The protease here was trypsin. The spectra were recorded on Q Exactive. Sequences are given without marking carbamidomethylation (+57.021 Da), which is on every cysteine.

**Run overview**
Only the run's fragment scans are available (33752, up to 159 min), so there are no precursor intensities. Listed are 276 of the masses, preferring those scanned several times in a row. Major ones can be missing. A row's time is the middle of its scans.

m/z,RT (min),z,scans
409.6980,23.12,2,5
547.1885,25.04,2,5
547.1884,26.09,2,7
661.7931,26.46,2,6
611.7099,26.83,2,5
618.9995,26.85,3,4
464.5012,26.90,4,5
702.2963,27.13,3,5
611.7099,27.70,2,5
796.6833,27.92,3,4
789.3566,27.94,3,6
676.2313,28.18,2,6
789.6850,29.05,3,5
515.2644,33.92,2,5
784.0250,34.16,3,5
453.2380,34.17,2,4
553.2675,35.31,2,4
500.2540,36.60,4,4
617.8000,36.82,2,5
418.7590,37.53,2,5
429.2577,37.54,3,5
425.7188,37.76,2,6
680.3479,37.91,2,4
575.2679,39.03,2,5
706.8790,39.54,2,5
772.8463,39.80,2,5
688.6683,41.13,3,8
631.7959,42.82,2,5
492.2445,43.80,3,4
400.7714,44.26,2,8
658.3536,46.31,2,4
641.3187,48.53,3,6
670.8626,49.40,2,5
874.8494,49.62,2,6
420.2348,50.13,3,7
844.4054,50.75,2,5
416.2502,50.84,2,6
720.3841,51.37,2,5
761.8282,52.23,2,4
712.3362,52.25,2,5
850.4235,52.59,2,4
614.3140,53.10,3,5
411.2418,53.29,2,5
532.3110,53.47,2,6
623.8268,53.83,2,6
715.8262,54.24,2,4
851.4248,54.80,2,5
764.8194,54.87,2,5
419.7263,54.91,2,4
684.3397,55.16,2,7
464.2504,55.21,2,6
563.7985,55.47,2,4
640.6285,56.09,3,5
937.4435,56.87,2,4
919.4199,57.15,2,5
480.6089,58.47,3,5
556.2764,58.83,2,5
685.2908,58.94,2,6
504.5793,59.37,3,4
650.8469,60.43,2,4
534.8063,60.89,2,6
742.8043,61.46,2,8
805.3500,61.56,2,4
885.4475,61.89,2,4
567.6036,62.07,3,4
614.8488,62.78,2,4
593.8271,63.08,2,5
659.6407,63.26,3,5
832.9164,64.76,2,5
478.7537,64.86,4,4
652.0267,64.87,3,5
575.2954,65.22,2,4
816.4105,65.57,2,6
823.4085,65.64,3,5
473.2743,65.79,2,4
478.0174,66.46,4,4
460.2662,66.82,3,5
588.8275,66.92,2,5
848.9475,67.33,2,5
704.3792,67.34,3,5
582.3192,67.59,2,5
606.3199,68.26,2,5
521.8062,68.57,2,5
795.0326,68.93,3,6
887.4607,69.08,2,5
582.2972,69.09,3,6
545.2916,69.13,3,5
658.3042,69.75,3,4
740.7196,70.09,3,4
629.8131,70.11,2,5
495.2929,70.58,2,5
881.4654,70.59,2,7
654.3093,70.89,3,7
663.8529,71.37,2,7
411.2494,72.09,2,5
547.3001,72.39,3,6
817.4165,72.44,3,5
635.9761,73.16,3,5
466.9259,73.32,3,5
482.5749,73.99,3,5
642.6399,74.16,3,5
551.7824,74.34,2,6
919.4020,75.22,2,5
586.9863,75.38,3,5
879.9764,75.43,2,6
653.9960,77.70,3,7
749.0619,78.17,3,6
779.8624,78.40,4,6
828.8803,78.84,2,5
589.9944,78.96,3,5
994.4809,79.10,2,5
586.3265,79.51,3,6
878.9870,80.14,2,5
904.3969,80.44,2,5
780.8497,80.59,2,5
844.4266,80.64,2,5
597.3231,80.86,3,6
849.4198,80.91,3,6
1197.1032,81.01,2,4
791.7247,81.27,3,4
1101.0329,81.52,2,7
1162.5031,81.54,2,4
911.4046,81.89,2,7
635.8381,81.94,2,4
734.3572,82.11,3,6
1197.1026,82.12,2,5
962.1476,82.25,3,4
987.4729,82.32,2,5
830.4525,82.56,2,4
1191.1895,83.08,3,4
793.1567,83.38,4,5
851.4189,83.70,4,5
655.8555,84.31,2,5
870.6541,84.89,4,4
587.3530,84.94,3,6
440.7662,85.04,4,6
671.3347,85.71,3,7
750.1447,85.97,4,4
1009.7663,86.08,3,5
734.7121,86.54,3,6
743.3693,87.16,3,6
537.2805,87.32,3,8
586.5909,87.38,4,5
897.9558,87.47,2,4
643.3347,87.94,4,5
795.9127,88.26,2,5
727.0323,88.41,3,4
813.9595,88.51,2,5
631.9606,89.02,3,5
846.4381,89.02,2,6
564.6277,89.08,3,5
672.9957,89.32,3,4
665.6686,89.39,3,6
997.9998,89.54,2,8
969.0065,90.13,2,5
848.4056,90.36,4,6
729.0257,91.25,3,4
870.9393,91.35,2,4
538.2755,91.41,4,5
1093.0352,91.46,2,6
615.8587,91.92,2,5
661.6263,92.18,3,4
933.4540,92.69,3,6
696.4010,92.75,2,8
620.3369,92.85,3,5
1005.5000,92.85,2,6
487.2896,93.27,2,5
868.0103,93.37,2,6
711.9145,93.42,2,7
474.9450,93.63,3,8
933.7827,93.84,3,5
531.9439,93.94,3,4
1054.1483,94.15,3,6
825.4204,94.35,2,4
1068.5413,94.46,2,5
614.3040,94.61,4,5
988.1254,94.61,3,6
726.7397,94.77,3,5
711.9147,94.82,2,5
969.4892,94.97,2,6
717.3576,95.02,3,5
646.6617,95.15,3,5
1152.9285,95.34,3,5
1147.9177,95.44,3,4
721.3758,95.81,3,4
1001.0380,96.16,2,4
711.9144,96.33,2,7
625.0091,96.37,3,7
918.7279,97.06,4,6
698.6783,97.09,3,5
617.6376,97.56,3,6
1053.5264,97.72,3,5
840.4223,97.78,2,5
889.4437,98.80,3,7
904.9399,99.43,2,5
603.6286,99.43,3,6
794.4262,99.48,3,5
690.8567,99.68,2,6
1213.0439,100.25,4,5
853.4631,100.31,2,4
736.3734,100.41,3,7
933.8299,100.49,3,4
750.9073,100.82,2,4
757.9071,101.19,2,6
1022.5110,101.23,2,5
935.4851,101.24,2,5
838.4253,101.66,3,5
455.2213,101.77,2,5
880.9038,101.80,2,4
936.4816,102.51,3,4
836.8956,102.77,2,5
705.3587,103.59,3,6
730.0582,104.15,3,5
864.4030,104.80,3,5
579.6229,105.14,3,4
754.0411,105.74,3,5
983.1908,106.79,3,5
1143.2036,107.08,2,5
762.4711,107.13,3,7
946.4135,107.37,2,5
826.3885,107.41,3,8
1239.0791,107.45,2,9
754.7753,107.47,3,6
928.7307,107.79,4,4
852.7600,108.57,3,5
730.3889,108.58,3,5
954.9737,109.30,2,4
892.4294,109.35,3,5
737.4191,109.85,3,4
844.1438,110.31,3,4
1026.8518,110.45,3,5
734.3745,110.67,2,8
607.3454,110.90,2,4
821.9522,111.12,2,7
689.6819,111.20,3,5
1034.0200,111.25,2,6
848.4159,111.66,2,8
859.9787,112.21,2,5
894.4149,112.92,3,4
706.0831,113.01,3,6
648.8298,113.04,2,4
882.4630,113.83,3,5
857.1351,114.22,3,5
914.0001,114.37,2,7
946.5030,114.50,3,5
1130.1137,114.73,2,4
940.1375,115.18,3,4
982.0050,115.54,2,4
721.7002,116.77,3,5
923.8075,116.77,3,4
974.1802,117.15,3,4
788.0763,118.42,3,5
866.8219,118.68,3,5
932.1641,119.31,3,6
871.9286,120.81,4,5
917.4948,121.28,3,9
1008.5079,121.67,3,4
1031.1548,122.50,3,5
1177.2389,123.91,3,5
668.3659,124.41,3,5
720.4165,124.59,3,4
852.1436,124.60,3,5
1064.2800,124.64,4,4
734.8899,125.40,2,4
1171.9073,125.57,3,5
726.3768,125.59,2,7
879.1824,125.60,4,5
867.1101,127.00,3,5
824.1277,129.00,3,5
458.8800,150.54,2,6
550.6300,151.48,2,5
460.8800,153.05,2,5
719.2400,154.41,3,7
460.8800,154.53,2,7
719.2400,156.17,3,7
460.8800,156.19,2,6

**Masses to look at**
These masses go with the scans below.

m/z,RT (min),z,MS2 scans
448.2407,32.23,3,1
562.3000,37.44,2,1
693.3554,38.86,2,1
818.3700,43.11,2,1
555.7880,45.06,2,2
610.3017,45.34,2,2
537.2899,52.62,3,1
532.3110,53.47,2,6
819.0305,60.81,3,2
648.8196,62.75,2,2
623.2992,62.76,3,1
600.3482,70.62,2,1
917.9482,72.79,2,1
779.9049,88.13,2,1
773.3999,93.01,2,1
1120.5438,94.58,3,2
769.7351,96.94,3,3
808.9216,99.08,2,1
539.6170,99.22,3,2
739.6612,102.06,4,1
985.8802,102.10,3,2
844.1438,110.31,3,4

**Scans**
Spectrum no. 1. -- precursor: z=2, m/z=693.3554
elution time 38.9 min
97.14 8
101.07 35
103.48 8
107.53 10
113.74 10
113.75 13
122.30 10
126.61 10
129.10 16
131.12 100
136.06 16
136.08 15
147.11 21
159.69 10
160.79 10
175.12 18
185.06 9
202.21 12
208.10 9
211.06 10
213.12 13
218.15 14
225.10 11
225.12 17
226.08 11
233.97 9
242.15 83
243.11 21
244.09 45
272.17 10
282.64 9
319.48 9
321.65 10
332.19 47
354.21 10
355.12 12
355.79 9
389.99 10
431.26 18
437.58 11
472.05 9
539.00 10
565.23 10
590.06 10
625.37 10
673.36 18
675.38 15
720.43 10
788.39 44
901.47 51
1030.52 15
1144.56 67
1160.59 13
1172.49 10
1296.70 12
Peak identities: 147.11: y1, 218.15: y2, 332.19: y3, 431.26: y4, 673.36: y6, 788.39: y7, 901.47: y8, 1030.52: y9, 1144.56: y10, 242.15: b2, 129.10: y1-H2O, 225.12: b2-NH3, 101.07: imm Q
Plausible peptides:
  IQNELDNQVNAK - 99%

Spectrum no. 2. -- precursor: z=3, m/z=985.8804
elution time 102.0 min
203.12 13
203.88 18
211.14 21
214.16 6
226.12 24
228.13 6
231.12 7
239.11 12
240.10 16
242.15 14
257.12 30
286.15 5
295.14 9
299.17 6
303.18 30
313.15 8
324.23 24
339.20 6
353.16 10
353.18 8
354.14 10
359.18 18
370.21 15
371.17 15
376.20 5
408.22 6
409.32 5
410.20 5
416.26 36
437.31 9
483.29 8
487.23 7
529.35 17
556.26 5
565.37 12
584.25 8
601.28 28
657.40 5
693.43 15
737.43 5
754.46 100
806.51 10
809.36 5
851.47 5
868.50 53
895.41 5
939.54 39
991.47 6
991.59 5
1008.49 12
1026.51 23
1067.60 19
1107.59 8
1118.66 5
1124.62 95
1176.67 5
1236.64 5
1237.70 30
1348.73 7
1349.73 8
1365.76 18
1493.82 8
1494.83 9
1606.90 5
Peak identities: 303.18: y2, 416.26: y3, 529.35: y4, 657.40: y5, 754.46: y6, 868.50: y7, 939.54: y8, 1067.60: y9, 1124.62: y10, 1237.70: y11, 1365.76: y12, 1493.82: y13, 1606.90: y14, 231.12: b2, 359.18: b3, 487.23: b4, 601.28: b5, 1026.51: b9, 1236.64: b11, 1349.73: b12, 286.15: y2-NH3, 737.43: y6-NH3, 851.47: y7-NH3, 1107.59: y10-NH3, 1348.73: y12-NH3, 584.25: b5-NH3, 809.36: b7-NH3, 895.41: b8-H2O, 1008.49: b9-H2O, 203.12: a2, 211.14: internal LP, 214.16: internal LQ-CO, 226.12: internal PQ, 228.13: internal VQ, 242.15: internal LQ, 257.12: internal QQ, 295.14: internal PQS-H2O, 299.17: internal QLG, 313.15: internal PQS, 324.23: internal LPL, 339.20: internal PQL, 370.21: internal LQQ, 371.17: internal QQN, 437.31: internal LPLL, 483.29: internal LLQQ, 565.37: internal PLLLQ, 693.43: internal PLLLQQ, 1494.83: y13 13C
Plausible peptides:
  MVQQNPQSLPLLLQQLGQANPQLLQR - 99%

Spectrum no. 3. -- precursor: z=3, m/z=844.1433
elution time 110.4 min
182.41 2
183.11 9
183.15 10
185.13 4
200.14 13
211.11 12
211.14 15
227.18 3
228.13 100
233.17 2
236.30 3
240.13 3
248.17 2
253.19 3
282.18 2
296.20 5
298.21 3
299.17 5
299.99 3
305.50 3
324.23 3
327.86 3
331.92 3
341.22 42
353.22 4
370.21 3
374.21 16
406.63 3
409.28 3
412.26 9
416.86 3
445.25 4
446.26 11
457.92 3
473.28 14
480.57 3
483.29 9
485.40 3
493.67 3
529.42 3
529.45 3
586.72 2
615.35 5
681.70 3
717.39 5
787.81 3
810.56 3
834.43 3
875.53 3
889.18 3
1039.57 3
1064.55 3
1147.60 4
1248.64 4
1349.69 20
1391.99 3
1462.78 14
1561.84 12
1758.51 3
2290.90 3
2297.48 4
Peak identities: 446.26: y4, 717.39: y6, 1147.60: y10, 1248.64: y11, 1349.69: y12, 1462.78: y13, 1561.84: y14, 228.13: b2, 341.22: b3, 211.11: b2-NH3, 200.14: a2, 183.15: internal PL-CO, 185.13: internal IA, 211.14: internal PL, 227.18: internal LI, 240.13: internal AAP, 282.18: internal APL, 298.21: internal LIA, 353.22: internal IAAP, 374.21: internal PLY, 412.26: internal NLIA, 445.25: internal APLY, 473.28: internal PLYV
Plausible peptides:
  INLIAAPLYVITTTTLDRDEGLK - 90%

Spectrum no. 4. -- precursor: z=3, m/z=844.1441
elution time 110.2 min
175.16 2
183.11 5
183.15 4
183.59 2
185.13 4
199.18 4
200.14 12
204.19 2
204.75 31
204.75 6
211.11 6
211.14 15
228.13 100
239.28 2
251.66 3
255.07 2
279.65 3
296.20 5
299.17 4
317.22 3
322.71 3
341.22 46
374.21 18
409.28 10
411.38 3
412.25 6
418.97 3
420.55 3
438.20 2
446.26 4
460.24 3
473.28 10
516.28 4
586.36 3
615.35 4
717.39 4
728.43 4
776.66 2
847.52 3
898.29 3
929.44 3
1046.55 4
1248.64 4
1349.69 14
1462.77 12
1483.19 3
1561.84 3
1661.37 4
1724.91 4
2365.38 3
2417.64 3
The same precursor as scan 3 and at about the same time. Shared peaks include scan 3's b2, b3, y4, y6, y11, y12, y13 and y14.
Peak identities: 317.22: y3, 446.26: y4, 717.39: y6, 1046.55: y9, 1248.64: y11, 1349.69: y12, 1462.77: y13, 1561.84: y14, 1724.91: y15, 228.13: b2, 341.22: b3, 211.11: b2-NH3, 200.14: a2, 183.15: internal PL-CO, 185.13: internal IA, 211.14: internal PL, 374.21: internal PLY, 412.25: internal NLIA, 473.28: internal PLYV, 586.36: internal PLYVI
Plausible peptides:
  INLIAAPLYVITTTTLDRDEGLK - 98%

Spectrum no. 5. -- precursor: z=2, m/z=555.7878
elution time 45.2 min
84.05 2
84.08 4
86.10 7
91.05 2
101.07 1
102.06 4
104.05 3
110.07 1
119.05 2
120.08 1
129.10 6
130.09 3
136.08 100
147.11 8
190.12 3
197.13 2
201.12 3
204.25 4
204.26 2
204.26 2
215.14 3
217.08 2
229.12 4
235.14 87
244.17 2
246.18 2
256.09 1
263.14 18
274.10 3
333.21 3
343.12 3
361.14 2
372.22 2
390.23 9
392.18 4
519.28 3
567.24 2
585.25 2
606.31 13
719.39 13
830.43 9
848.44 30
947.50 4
Peak identities: 147.11: y1, 246.18: y2, 333.21: y3, 390.23: y4, 519.28: y5, 606.31: y6, 719.39: y7, 848.44: y8, 947.50: y9, 263.14: b2, 392.18: b3, 129.10: y1-H2O, 130.09: y1-NH3, 372.22: y4-H2O, 830.43: y8-H2O, 235.14: a2, 201.12: internal LS, 217.08: internal SE, 229.12: internal VE, 256.09: internal SEG-H2O, 274.10: internal SEG, 361.14: internal SEGS, 84.05: imm E-H2O, 84.08: imm K-NH3, 86.10: imm L/I, 102.06: imm E, 136.08: imm Y
Plausible peptides:
  YVELSEGSVK - 99%

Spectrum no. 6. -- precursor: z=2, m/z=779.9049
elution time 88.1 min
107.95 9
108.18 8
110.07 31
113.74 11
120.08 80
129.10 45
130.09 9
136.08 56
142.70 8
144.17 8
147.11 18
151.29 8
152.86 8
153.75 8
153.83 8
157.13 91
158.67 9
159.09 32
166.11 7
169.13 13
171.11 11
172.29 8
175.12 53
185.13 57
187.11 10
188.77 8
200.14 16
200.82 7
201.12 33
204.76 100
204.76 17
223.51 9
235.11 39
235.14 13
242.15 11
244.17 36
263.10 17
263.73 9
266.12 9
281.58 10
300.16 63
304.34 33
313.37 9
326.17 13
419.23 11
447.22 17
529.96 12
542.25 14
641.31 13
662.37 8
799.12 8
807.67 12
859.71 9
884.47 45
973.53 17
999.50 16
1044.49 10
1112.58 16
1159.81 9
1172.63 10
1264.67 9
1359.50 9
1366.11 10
Peak identities: 147.11: y1, 244.17: y2, 884.47: y8, 999.50: y9, 1112.58: y10, 185.13: b2, 300.16: b3, 447.22: b4, 129.10: y1-H2O, 130.09: y1-NH3, 157.13: a2, 419.23: a4, 326.17: internal LDP, 542.25: internal PIDTD, 641.31: internal PIDTDV, 120.08: imm F
Plausible peptides:
  AIDFLDPIDTDVPK - 99%

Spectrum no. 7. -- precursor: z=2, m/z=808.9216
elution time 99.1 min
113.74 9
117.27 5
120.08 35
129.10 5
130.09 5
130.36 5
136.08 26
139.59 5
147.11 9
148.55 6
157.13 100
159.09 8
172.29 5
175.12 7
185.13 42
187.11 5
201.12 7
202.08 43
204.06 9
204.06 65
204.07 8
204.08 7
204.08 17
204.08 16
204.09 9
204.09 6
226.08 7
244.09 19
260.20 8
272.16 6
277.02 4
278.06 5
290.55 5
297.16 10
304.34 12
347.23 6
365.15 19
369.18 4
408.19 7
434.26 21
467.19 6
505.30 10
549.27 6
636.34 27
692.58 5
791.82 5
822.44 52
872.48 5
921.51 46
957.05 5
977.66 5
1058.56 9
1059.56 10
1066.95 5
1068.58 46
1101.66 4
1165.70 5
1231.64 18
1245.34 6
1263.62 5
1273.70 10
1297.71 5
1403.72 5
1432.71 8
Peak identities: 147.11: y1, 260.20: y2, 347.23: y3, 434.26: y4, 505.30: y5, 636.34: y6, 822.44: y8, 921.51: y9, 1068.58: y10, 1231.64: y11, 1432.71: y13, 185.13: b2, 272.16: b3, 549.27: b5, 129.10: y1-H2O, 130.09: y1-NH3, 369.18: b4-NH3, 157.13: a2, 187.11: internal VS, 201.12: internal IS, 202.08: internal SN, 365.15: internal SNY, 120.08: imm F, 136.08: imm Y
Plausible peptides:
  AISNYFVSVMASSLK - 99%

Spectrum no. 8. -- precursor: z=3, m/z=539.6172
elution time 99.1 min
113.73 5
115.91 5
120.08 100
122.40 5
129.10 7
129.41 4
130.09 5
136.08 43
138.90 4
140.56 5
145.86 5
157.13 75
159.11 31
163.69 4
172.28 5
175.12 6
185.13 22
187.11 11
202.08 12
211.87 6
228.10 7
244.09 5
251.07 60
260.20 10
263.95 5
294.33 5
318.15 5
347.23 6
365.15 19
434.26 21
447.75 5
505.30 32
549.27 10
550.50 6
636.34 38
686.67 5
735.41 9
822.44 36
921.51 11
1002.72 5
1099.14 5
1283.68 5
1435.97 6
Same neutral mass as scan 7, at another charge and at about the same time. Shared peaks include scan 7's b5, y2, y3, y4, y5, y6, y8 and y9.
Peak identities: 260.20: y2, 347.23: y3, 434.26: y4, 505.30: y5, 636.34: y6, 735.41: y7, 822.44: y8, 921.51: y9, 185.13: b2, 549.27: b5, 129.10: y1-H2O, 130.09: y1-NH3, 157.13: a2, 159.11: internal VS-CO, 187.11: internal VS, 202.08: internal SN, 318.15: internal SVM, 365.15: internal SNY, 120.08: imm F, 136.08: imm Y
Plausible peptides:
  AISNYFVSVMASSLK - 99%

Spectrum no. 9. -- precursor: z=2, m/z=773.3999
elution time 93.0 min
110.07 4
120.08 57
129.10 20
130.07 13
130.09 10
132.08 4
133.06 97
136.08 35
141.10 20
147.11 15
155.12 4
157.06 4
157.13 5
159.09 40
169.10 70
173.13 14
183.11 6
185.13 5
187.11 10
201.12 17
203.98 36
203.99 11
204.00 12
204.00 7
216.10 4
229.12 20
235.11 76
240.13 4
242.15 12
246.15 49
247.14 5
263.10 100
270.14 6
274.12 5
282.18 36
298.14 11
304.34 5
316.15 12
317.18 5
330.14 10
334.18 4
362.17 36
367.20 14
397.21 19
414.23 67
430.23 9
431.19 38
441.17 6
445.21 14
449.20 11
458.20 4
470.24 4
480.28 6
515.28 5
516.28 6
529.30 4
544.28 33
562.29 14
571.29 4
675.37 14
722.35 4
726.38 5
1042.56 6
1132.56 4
Peak identities: 133.06: y1, 246.15: y2, 317.18: y3, 414.23: y4, 515.28: y5, 263.10: b2, 362.17: b3, 449.20: b4, 562.29: b5, 675.37: b6, 1132.56: b10, 229.12: y2-NH3, 397.21: y4-NH3, 431.19: b4-H2O, 544.28: b5-H2O, 235.11: a2, 334.18: a3, 141.10: internal PA-CO, 157.13: internal AL-CO, 169.10: internal PA, 173.13: internal SL-CO, 183.11: internal SL-H2O, 185.13: internal AL, 187.11: internal VS, 201.12: internal SL, 216.10: internal NT, 242.15: internal LQ, 247.14: internal FV, 270.14: internal TPA, 282.18: internal PAL, 330.14: internal NNT, 458.20: internal QNNT, 470.24: internal LQNN, 120.08: imm F
Plausible peptides:
  DFVSLLQNNTPALN - 99%

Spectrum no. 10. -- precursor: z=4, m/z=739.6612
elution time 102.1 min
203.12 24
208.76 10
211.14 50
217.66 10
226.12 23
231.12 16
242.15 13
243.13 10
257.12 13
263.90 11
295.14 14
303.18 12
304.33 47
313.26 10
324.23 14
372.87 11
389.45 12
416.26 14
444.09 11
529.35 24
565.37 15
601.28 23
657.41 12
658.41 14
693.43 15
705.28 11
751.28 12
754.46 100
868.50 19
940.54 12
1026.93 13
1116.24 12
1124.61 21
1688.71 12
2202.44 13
The same neutral mass as scan 2, at another charge and at about the same time. The peaks in common include that scan's b5, y2, y3, y4, y5, y6, y7 and y10.
Peak identities: 303.18: y2, 416.26: y3, 529.35: y4, 657.41: y5, 754.46: y6, 868.50: y7, 1124.61: y10, 231.12: b2, 601.28: b5, 203.12: a2, 211.14: internal LP, 226.12: internal PQ, 242.15: internal LQ, 257.12: internal QQ, 324.23: internal LPL, 565.37: internal PLLLQ, 693.43: internal PLLLQQ
Plausible peptides:
  MVQQNPQSLPLLLQQLGQANPQLLQR - 90%

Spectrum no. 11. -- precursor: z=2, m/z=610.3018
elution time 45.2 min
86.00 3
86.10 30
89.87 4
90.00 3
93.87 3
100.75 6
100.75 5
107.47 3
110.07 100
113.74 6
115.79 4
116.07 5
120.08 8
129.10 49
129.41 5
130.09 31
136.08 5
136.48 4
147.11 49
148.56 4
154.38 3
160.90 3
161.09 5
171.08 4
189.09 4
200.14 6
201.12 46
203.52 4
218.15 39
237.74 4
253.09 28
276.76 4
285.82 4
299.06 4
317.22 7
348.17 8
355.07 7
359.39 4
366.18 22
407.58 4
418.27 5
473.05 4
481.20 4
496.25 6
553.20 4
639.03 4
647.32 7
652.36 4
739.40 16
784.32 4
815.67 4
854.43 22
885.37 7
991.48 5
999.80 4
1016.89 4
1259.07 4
Peak identities: 147.11: y1, 218.15: y2, 317.22: y3, 418.27: y4, 652.36: y6, 739.40: y7, 854.43: y8, 991.48: y9, 496.25: y9++, 366.18: b3, 481.20: b4, 129.10: y1-H2O, 130.09: y1-NH3, 200.14: y2-H2O, 348.17: b3-H2O, 784.32: b7-H2O, 885.37: b8-H2O, 201.12: a2, 161.09: internal ST-CO, 171.08: internal ST-H2O, 189.09: internal ST, 253.09: internal HD, 86.10: imm L/I, 110.07: imm H, 120.08: imm F
Plausible peptides:
  DIHDSFSTVAK - 99%

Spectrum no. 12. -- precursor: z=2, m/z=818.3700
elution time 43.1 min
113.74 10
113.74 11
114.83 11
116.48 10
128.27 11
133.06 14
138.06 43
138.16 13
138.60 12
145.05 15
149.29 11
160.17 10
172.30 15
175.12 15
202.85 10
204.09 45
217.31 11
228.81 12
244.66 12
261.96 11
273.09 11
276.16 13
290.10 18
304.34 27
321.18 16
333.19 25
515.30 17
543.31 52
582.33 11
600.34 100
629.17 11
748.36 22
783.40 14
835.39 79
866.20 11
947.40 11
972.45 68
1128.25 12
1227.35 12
Peak identities: 175.12: y1, 333.19: y3, 748.36: y7, 835.39: y8, 972.45: y9, 290.10: b3
Plausible peptides:
  SSDFNIHSSVNDASR - 90%

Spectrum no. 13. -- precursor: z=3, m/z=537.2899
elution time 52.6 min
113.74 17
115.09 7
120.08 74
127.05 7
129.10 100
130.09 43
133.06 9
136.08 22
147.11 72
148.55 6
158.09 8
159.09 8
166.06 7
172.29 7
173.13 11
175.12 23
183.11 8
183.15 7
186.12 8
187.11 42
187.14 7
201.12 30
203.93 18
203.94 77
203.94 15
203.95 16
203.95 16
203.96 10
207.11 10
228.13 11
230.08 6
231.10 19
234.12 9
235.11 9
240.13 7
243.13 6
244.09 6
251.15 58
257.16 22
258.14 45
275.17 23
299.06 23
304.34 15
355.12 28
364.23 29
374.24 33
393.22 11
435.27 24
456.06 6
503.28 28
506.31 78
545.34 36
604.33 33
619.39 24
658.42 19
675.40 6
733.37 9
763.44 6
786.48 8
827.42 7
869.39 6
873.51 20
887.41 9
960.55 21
Peak identities: 147.11: y1, 275.17: y2, 374.24: y3, 503.28: y4, 604.33: y5, 733.37: y6, 251.15: b2, 364.23: b3, 435.27: b4, 506.31: b5, 619.39: b6, 763.44: b8, 129.10: y1-H2O, 130.09: y1-NH3, 257.16: y2-H2O, 258.14: y2-NH3, 887.41: y8-NH3, 393.22: internal HLAA
Plausible peptides:
  LHLAALSGNETEVQK - 99%

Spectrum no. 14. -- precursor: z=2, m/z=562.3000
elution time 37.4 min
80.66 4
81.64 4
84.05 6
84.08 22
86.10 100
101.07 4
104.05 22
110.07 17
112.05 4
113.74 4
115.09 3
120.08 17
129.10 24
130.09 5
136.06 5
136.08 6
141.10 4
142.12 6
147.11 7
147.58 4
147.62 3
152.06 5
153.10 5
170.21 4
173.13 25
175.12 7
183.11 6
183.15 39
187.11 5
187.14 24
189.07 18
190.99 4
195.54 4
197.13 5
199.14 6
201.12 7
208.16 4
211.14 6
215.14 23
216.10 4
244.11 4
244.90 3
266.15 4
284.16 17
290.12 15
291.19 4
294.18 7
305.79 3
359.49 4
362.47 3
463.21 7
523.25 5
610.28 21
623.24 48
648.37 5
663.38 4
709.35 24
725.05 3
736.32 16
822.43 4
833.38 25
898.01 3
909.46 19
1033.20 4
Peak identities: 175.12: y1, 523.25: y5, 610.28: y6, 709.35: y7, 822.43: y8, 909.46: y9, 215.14: b2, 197.13: b2-H2O, 284.16: b3-H2O, 187.14: a2, 86.10: imm L/I
Plausible peptides:
  ITSLVSSSSSR - 90%

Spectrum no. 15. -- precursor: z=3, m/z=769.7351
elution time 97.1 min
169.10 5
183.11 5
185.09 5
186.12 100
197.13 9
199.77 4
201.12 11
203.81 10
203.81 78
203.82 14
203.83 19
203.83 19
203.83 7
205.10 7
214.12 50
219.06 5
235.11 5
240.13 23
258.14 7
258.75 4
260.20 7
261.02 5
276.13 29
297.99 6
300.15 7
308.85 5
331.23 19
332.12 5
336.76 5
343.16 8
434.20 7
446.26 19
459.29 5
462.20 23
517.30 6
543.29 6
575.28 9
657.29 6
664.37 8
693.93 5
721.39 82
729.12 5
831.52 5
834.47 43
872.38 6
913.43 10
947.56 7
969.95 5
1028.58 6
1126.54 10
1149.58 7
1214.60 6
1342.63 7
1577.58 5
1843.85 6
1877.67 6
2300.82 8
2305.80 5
Peak identities: 260.20: y2, 331.23: y3, 446.26: y4, 517.30: y5, 664.37: y6, 721.39: y7, 834.47: y8, 947.56: y9, 214.12: b2, 343.16: b3, 1126.54: b10, 1342.63: b12-H2O, 186.12: a2, 183.11: internal SL-H2O, 185.09: internal PS, 201.12: internal SL, 205.10: internal GF, 235.11: internal FS, 240.13: internal EK-H2O, 258.14: internal EK, 276.13: internal GFA, 300.15: internal DAI
Plausible peptides:
  NVEKPSLNEDFSILGFADAIK - 99%

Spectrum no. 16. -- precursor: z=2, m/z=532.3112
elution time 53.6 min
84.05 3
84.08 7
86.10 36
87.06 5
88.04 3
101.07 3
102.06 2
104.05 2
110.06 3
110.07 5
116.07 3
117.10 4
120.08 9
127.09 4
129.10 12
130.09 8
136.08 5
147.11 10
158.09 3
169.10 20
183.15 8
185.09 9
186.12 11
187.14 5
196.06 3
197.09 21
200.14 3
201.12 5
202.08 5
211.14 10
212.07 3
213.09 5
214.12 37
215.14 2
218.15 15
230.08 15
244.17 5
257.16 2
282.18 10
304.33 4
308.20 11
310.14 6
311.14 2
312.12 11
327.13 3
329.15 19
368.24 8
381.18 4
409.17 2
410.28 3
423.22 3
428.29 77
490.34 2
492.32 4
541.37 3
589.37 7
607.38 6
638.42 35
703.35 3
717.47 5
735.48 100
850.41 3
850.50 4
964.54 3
Peak identities: 147.11: y1, 218.15: y2, 428.29: y4, 541.37: y5, 638.42: y6, 735.48: y7, 368.24: y7++, 850.50: y8, 964.54: y9, 214.12: b2, 329.15: b3, 129.10: y1-H2O, 130.09: y1-NH3, 200.14: y2-H2O, 201.12: y2-NH3, 410.28: y4-H2O, 197.09: b2-NH3, 311.14: b3-H2O, 312.12: b3-NH3, 409.17: b4-NH3, 186.12: a2, 183.15: internal PI-CO, 185.09: internal DP-CO, 202.08: internal ND-CO, 211.14: internal PI, 213.09: internal DP, 230.08: internal ND, 282.18: internal PLA, 308.20: internal PPI, 310.14: internal DPP, 327.13: internal NDP, 423.22: internal DPPI, 492.32: internal PIPLA, 589.37: internal PPIPLA, 84.08: imm K-NH3, 86.10: imm L/I, 87.06: imm N, 88.04: imm D
Plausible peptides:
  VNDPPIPLAK - 99%

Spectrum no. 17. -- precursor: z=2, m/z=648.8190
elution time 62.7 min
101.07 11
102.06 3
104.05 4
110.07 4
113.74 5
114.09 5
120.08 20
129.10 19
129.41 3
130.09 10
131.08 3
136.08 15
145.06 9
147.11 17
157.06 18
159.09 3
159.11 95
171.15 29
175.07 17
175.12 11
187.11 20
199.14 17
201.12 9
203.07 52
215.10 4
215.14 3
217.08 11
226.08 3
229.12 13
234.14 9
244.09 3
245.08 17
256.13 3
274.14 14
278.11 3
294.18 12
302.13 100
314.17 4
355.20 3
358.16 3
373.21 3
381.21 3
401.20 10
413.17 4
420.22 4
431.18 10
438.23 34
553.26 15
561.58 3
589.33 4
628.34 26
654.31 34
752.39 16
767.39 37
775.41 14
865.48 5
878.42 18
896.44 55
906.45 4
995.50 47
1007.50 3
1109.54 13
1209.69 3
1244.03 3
Peak identities: 147.11: y1, 294.18: y2, 381.21: y3, 438.23: y4, 553.26: y5, 654.31: y6, 767.39: y7, 896.44: y8, 995.50: y9, 203.07: b2, 302.13: b3, 401.20: b4, 129.10: y1-H2O, 130.09: y1-NH3, 420.22: y4-H2O, 878.42: y8-H2O, 175.07: a2, 274.14: a3, 373.21: a4, 145.06: internal GS, 171.15: internal VV-CO, 187.11: internal DV-CO, 199.14: internal VV, 201.12: internal VE-CO, 215.10: internal DV, 215.14: internal LT, 217.08: internal TD, 229.12: internal VE, 314.17: internal DVV, 102.06: imm E, 120.08: imm F
Plausible peptides:
  SDVVELTDGSFK - 99%

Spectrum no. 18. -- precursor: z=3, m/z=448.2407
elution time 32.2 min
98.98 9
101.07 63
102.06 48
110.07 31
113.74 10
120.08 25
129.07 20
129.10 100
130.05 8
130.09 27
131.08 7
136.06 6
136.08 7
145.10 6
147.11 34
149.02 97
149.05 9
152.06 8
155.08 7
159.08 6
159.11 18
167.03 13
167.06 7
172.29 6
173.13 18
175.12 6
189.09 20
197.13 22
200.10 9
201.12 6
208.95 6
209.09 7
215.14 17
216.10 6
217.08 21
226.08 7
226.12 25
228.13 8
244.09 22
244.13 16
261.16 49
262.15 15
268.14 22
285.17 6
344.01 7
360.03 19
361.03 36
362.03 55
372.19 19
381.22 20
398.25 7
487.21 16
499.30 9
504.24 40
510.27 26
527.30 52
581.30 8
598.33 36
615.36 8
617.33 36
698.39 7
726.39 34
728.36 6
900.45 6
Peak identities: 147.11: y1, 261.16: y2, 131.08: y2++, 504.24: y4, 617.33: y5, 285.17: b2, 398.25: b3, 527.30: b4, 598.33: b5, 726.39: b6, 129.10: y1-H2O, 130.09: y1-NH3, 244.13: y2-NH3, 372.19: y3-H2O, 487.21: y4-NH3, 728.36: y6-NH3, 268.14: b2-NH3, 381.22: b3-NH3, 510.27: b4-NH3, 581.30: b5-NH3, 101.07: a1, 499.30: a4, 698.39: a6, 102.06: imm E
Plausible peptides:
  QRLEAQLNENK - 99%

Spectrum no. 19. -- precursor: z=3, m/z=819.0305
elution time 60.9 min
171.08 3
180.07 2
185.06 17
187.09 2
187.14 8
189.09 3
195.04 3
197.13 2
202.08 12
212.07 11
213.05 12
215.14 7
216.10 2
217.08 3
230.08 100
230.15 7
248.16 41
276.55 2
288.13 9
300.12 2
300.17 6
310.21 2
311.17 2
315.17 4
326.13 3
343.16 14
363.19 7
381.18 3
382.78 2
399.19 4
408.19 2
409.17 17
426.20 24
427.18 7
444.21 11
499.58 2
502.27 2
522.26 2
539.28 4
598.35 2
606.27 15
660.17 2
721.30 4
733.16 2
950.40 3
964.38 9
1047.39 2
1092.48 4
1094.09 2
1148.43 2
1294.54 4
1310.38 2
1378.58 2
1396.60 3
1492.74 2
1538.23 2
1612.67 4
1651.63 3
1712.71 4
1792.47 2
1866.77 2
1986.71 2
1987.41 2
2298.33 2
Peak identities: 248.16: y2, 363.19: y3, 606.27: y5, 721.30: y6, 964.38: y8, 1092.48: y9, 1294.54: y11, 1712.71: y15, 230.08: b2, 343.16: b3, 444.21: b4, 230.15: y2-H2O, 212.07: b2-H2O, 213.05: b2-NH3, 326.13: b3-NH3, 426.20: b4-H2O, 427.18: b4-NH3, 539.28: b5-H2O, 202.08: a2, 315.17: a3, 171.08: internal TS-H2O, 187.14: internal LT-CO, 189.09: internal TS, 197.13: internal LT-H2O, 215.14: internal LT, 217.08: internal SE, 288.13: internal WT, 300.17: internal LW, 502.27: internal TLWT
Plausible peptides:
  DNLTLWTSETSDKNEDNEDTK - 99%

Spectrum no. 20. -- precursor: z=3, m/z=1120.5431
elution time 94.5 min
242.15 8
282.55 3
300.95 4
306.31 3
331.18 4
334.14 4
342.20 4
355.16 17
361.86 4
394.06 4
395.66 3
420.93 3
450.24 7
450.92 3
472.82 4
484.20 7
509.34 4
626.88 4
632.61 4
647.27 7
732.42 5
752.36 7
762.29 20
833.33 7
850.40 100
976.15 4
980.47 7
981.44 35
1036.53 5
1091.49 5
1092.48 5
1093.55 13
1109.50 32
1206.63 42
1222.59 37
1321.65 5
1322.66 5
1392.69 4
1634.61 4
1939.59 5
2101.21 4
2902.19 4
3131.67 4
Peak identities: 450.24: y3, 850.40: y7, 981.44: y8, 1109.50: y9, 1222.59: y10, 1321.65: y11, 1392.69: y12, 342.20: b3, 1036.53: b9, 1093.55: b10, 1206.63: b11, 1091.49: y9-H2O, 1092.48: y9-NH3, 242.15: internal IQ, 355.16: internal PEQ, 484.20: internal PEQE, 647.27: internal PEQEY, 762.29: internal PEQEYD, 1322.66: y11 13C
Plausible peptides:
  LLDIDSEHLGIPEQEYDAVIQMPSSEFQR - 90%

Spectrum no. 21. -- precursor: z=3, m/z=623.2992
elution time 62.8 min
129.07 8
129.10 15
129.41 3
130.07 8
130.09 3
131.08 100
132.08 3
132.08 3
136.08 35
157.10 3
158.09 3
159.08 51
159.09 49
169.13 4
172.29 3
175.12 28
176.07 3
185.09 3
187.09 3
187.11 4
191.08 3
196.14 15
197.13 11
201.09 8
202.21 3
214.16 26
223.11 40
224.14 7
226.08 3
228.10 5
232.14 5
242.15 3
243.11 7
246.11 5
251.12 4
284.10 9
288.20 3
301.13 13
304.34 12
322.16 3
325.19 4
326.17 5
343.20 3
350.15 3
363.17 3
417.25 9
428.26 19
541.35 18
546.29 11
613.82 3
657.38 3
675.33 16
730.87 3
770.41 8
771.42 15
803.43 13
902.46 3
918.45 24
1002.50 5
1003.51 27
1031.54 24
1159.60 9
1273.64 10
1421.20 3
Peak identities: 175.12: y1, 417.25: y3, 546.29: y4, 675.33: y5, 803.43: y6, 918.45: y7, 1031.54: y8, 1159.60: y9, 1273.64: y10, 159.08: b2, 246.11: b3, 158.09: y1-NH3, 228.10: b3-H2O, 131.08: a2, 243.11: internal NQ, 301.13: internal WN, 322.16: internal YW-CO, 350.15: internal YW, 136.08: imm Y, 159.09: imm W
Plausible peptides:
  SASYWNQIDKEELER - 99%
Likely interfering peptide: QITMNDLPVGR, charge 2, m/z 622.33; its peaks: 232.14: y2, 242.15: b2, 343.20: b3, 428.26: y4, 541.35: y5, 770.41: y7, 1002.50: y9

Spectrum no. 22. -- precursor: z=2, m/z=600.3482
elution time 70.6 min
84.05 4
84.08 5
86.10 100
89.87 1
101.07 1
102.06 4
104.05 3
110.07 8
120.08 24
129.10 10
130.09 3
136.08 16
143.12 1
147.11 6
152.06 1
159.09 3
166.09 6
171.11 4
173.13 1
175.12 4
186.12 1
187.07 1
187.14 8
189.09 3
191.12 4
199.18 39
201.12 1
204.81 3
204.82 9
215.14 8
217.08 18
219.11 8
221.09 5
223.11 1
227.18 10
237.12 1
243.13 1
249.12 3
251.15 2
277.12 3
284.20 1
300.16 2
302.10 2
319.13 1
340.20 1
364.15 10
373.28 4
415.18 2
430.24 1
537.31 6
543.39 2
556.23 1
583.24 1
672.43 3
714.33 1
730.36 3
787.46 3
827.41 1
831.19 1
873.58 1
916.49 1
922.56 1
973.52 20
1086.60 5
Peak identities: 147.11: y1, 373.28: y3, 543.39: y5, 672.43: y6, 787.46: y7, 916.49: y8, 973.52: y9, 1086.60: y10, 227.18: b2, 284.20: b3, 714.33: b7, 827.41: b8, 129.10: y1-H2O, 130.09: y1-NH3, 199.18: a2, 143.12: internal LG-CO, 171.11: internal LG, 187.07: internal GE, 300.16: internal LGE, 302.10: internal GED, 415.18: internal LGED, 84.05: imm E-H2O, 84.08: imm K-NH3, 86.10: imm L/I, 102.06: imm E
Plausible peptides:
  ILGEDEGLILK - 99%

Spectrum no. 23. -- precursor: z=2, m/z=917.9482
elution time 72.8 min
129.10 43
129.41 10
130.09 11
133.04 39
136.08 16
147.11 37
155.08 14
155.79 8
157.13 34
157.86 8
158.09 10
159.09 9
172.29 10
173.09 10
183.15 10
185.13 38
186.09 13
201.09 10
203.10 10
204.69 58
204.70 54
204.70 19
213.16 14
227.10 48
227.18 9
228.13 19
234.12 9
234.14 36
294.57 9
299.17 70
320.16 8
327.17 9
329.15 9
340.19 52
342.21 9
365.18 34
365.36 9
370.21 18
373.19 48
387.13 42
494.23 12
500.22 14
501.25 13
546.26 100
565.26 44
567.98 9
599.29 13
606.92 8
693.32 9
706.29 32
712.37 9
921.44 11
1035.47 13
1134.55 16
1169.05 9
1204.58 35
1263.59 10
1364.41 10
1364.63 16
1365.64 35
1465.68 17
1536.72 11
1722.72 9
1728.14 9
Peak identities: 147.11: y1, 234.14: y2, 365.18: y3, 494.23: y4, 565.26: y5, 693.32: y6, 921.44: y8, 1035.47: y9, 1134.55: y10, 1263.59: y11, 1364.63: y12, 1465.68: y13, 1536.72: y14, 185.13: b2, 299.17: b3, 370.21: b4, 129.10: y1-H2O, 130.09: y1-NH3, 157.13: a2, 342.21: a4, 329.15: internal VND
Plausible peptides:
  ALNATTEVNDLQAEMSK - 99%

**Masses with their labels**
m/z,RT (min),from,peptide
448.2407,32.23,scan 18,QRLEAQLNENK
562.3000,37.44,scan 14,ITSLVSSSSSR
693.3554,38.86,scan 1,IQNELDNQVNAK
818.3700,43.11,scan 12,SSDFNIHSSVNDASR
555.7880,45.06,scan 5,YVELSEGSVK
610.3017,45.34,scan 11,DIHDSFSTVAK
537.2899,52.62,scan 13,LHLAALSGNETEVQK
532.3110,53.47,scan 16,VNDPPIPLAK
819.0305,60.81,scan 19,DNLTLWTSETSDKNEDNEDTK
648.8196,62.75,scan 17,SDVVELTDGSFK
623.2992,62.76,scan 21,SASYWNQIDKEELER
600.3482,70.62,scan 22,ILGEDEGLILK
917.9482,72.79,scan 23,ALNATTEVNDLQAEMSK
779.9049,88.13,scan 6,AIDFLDPIDTDVPK
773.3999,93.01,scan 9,DFVSLLQNNTPALN
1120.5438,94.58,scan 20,LLDIDSEHLGIPEQEYDAVIQMPSSEFQR
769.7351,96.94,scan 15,NVEKPSLNEDFSILGFADAIK
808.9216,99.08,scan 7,AISNYFVSVMASSLK
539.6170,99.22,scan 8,AISNYFVSVMASSLK
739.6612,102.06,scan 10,MVQQNPQSLPLLLQQLGQANPQLLQR
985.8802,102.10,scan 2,MVQQNPQSLPLLLQQLGQANPQLLQR
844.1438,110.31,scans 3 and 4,INLIAAPLYVITTTTLDRDEGLK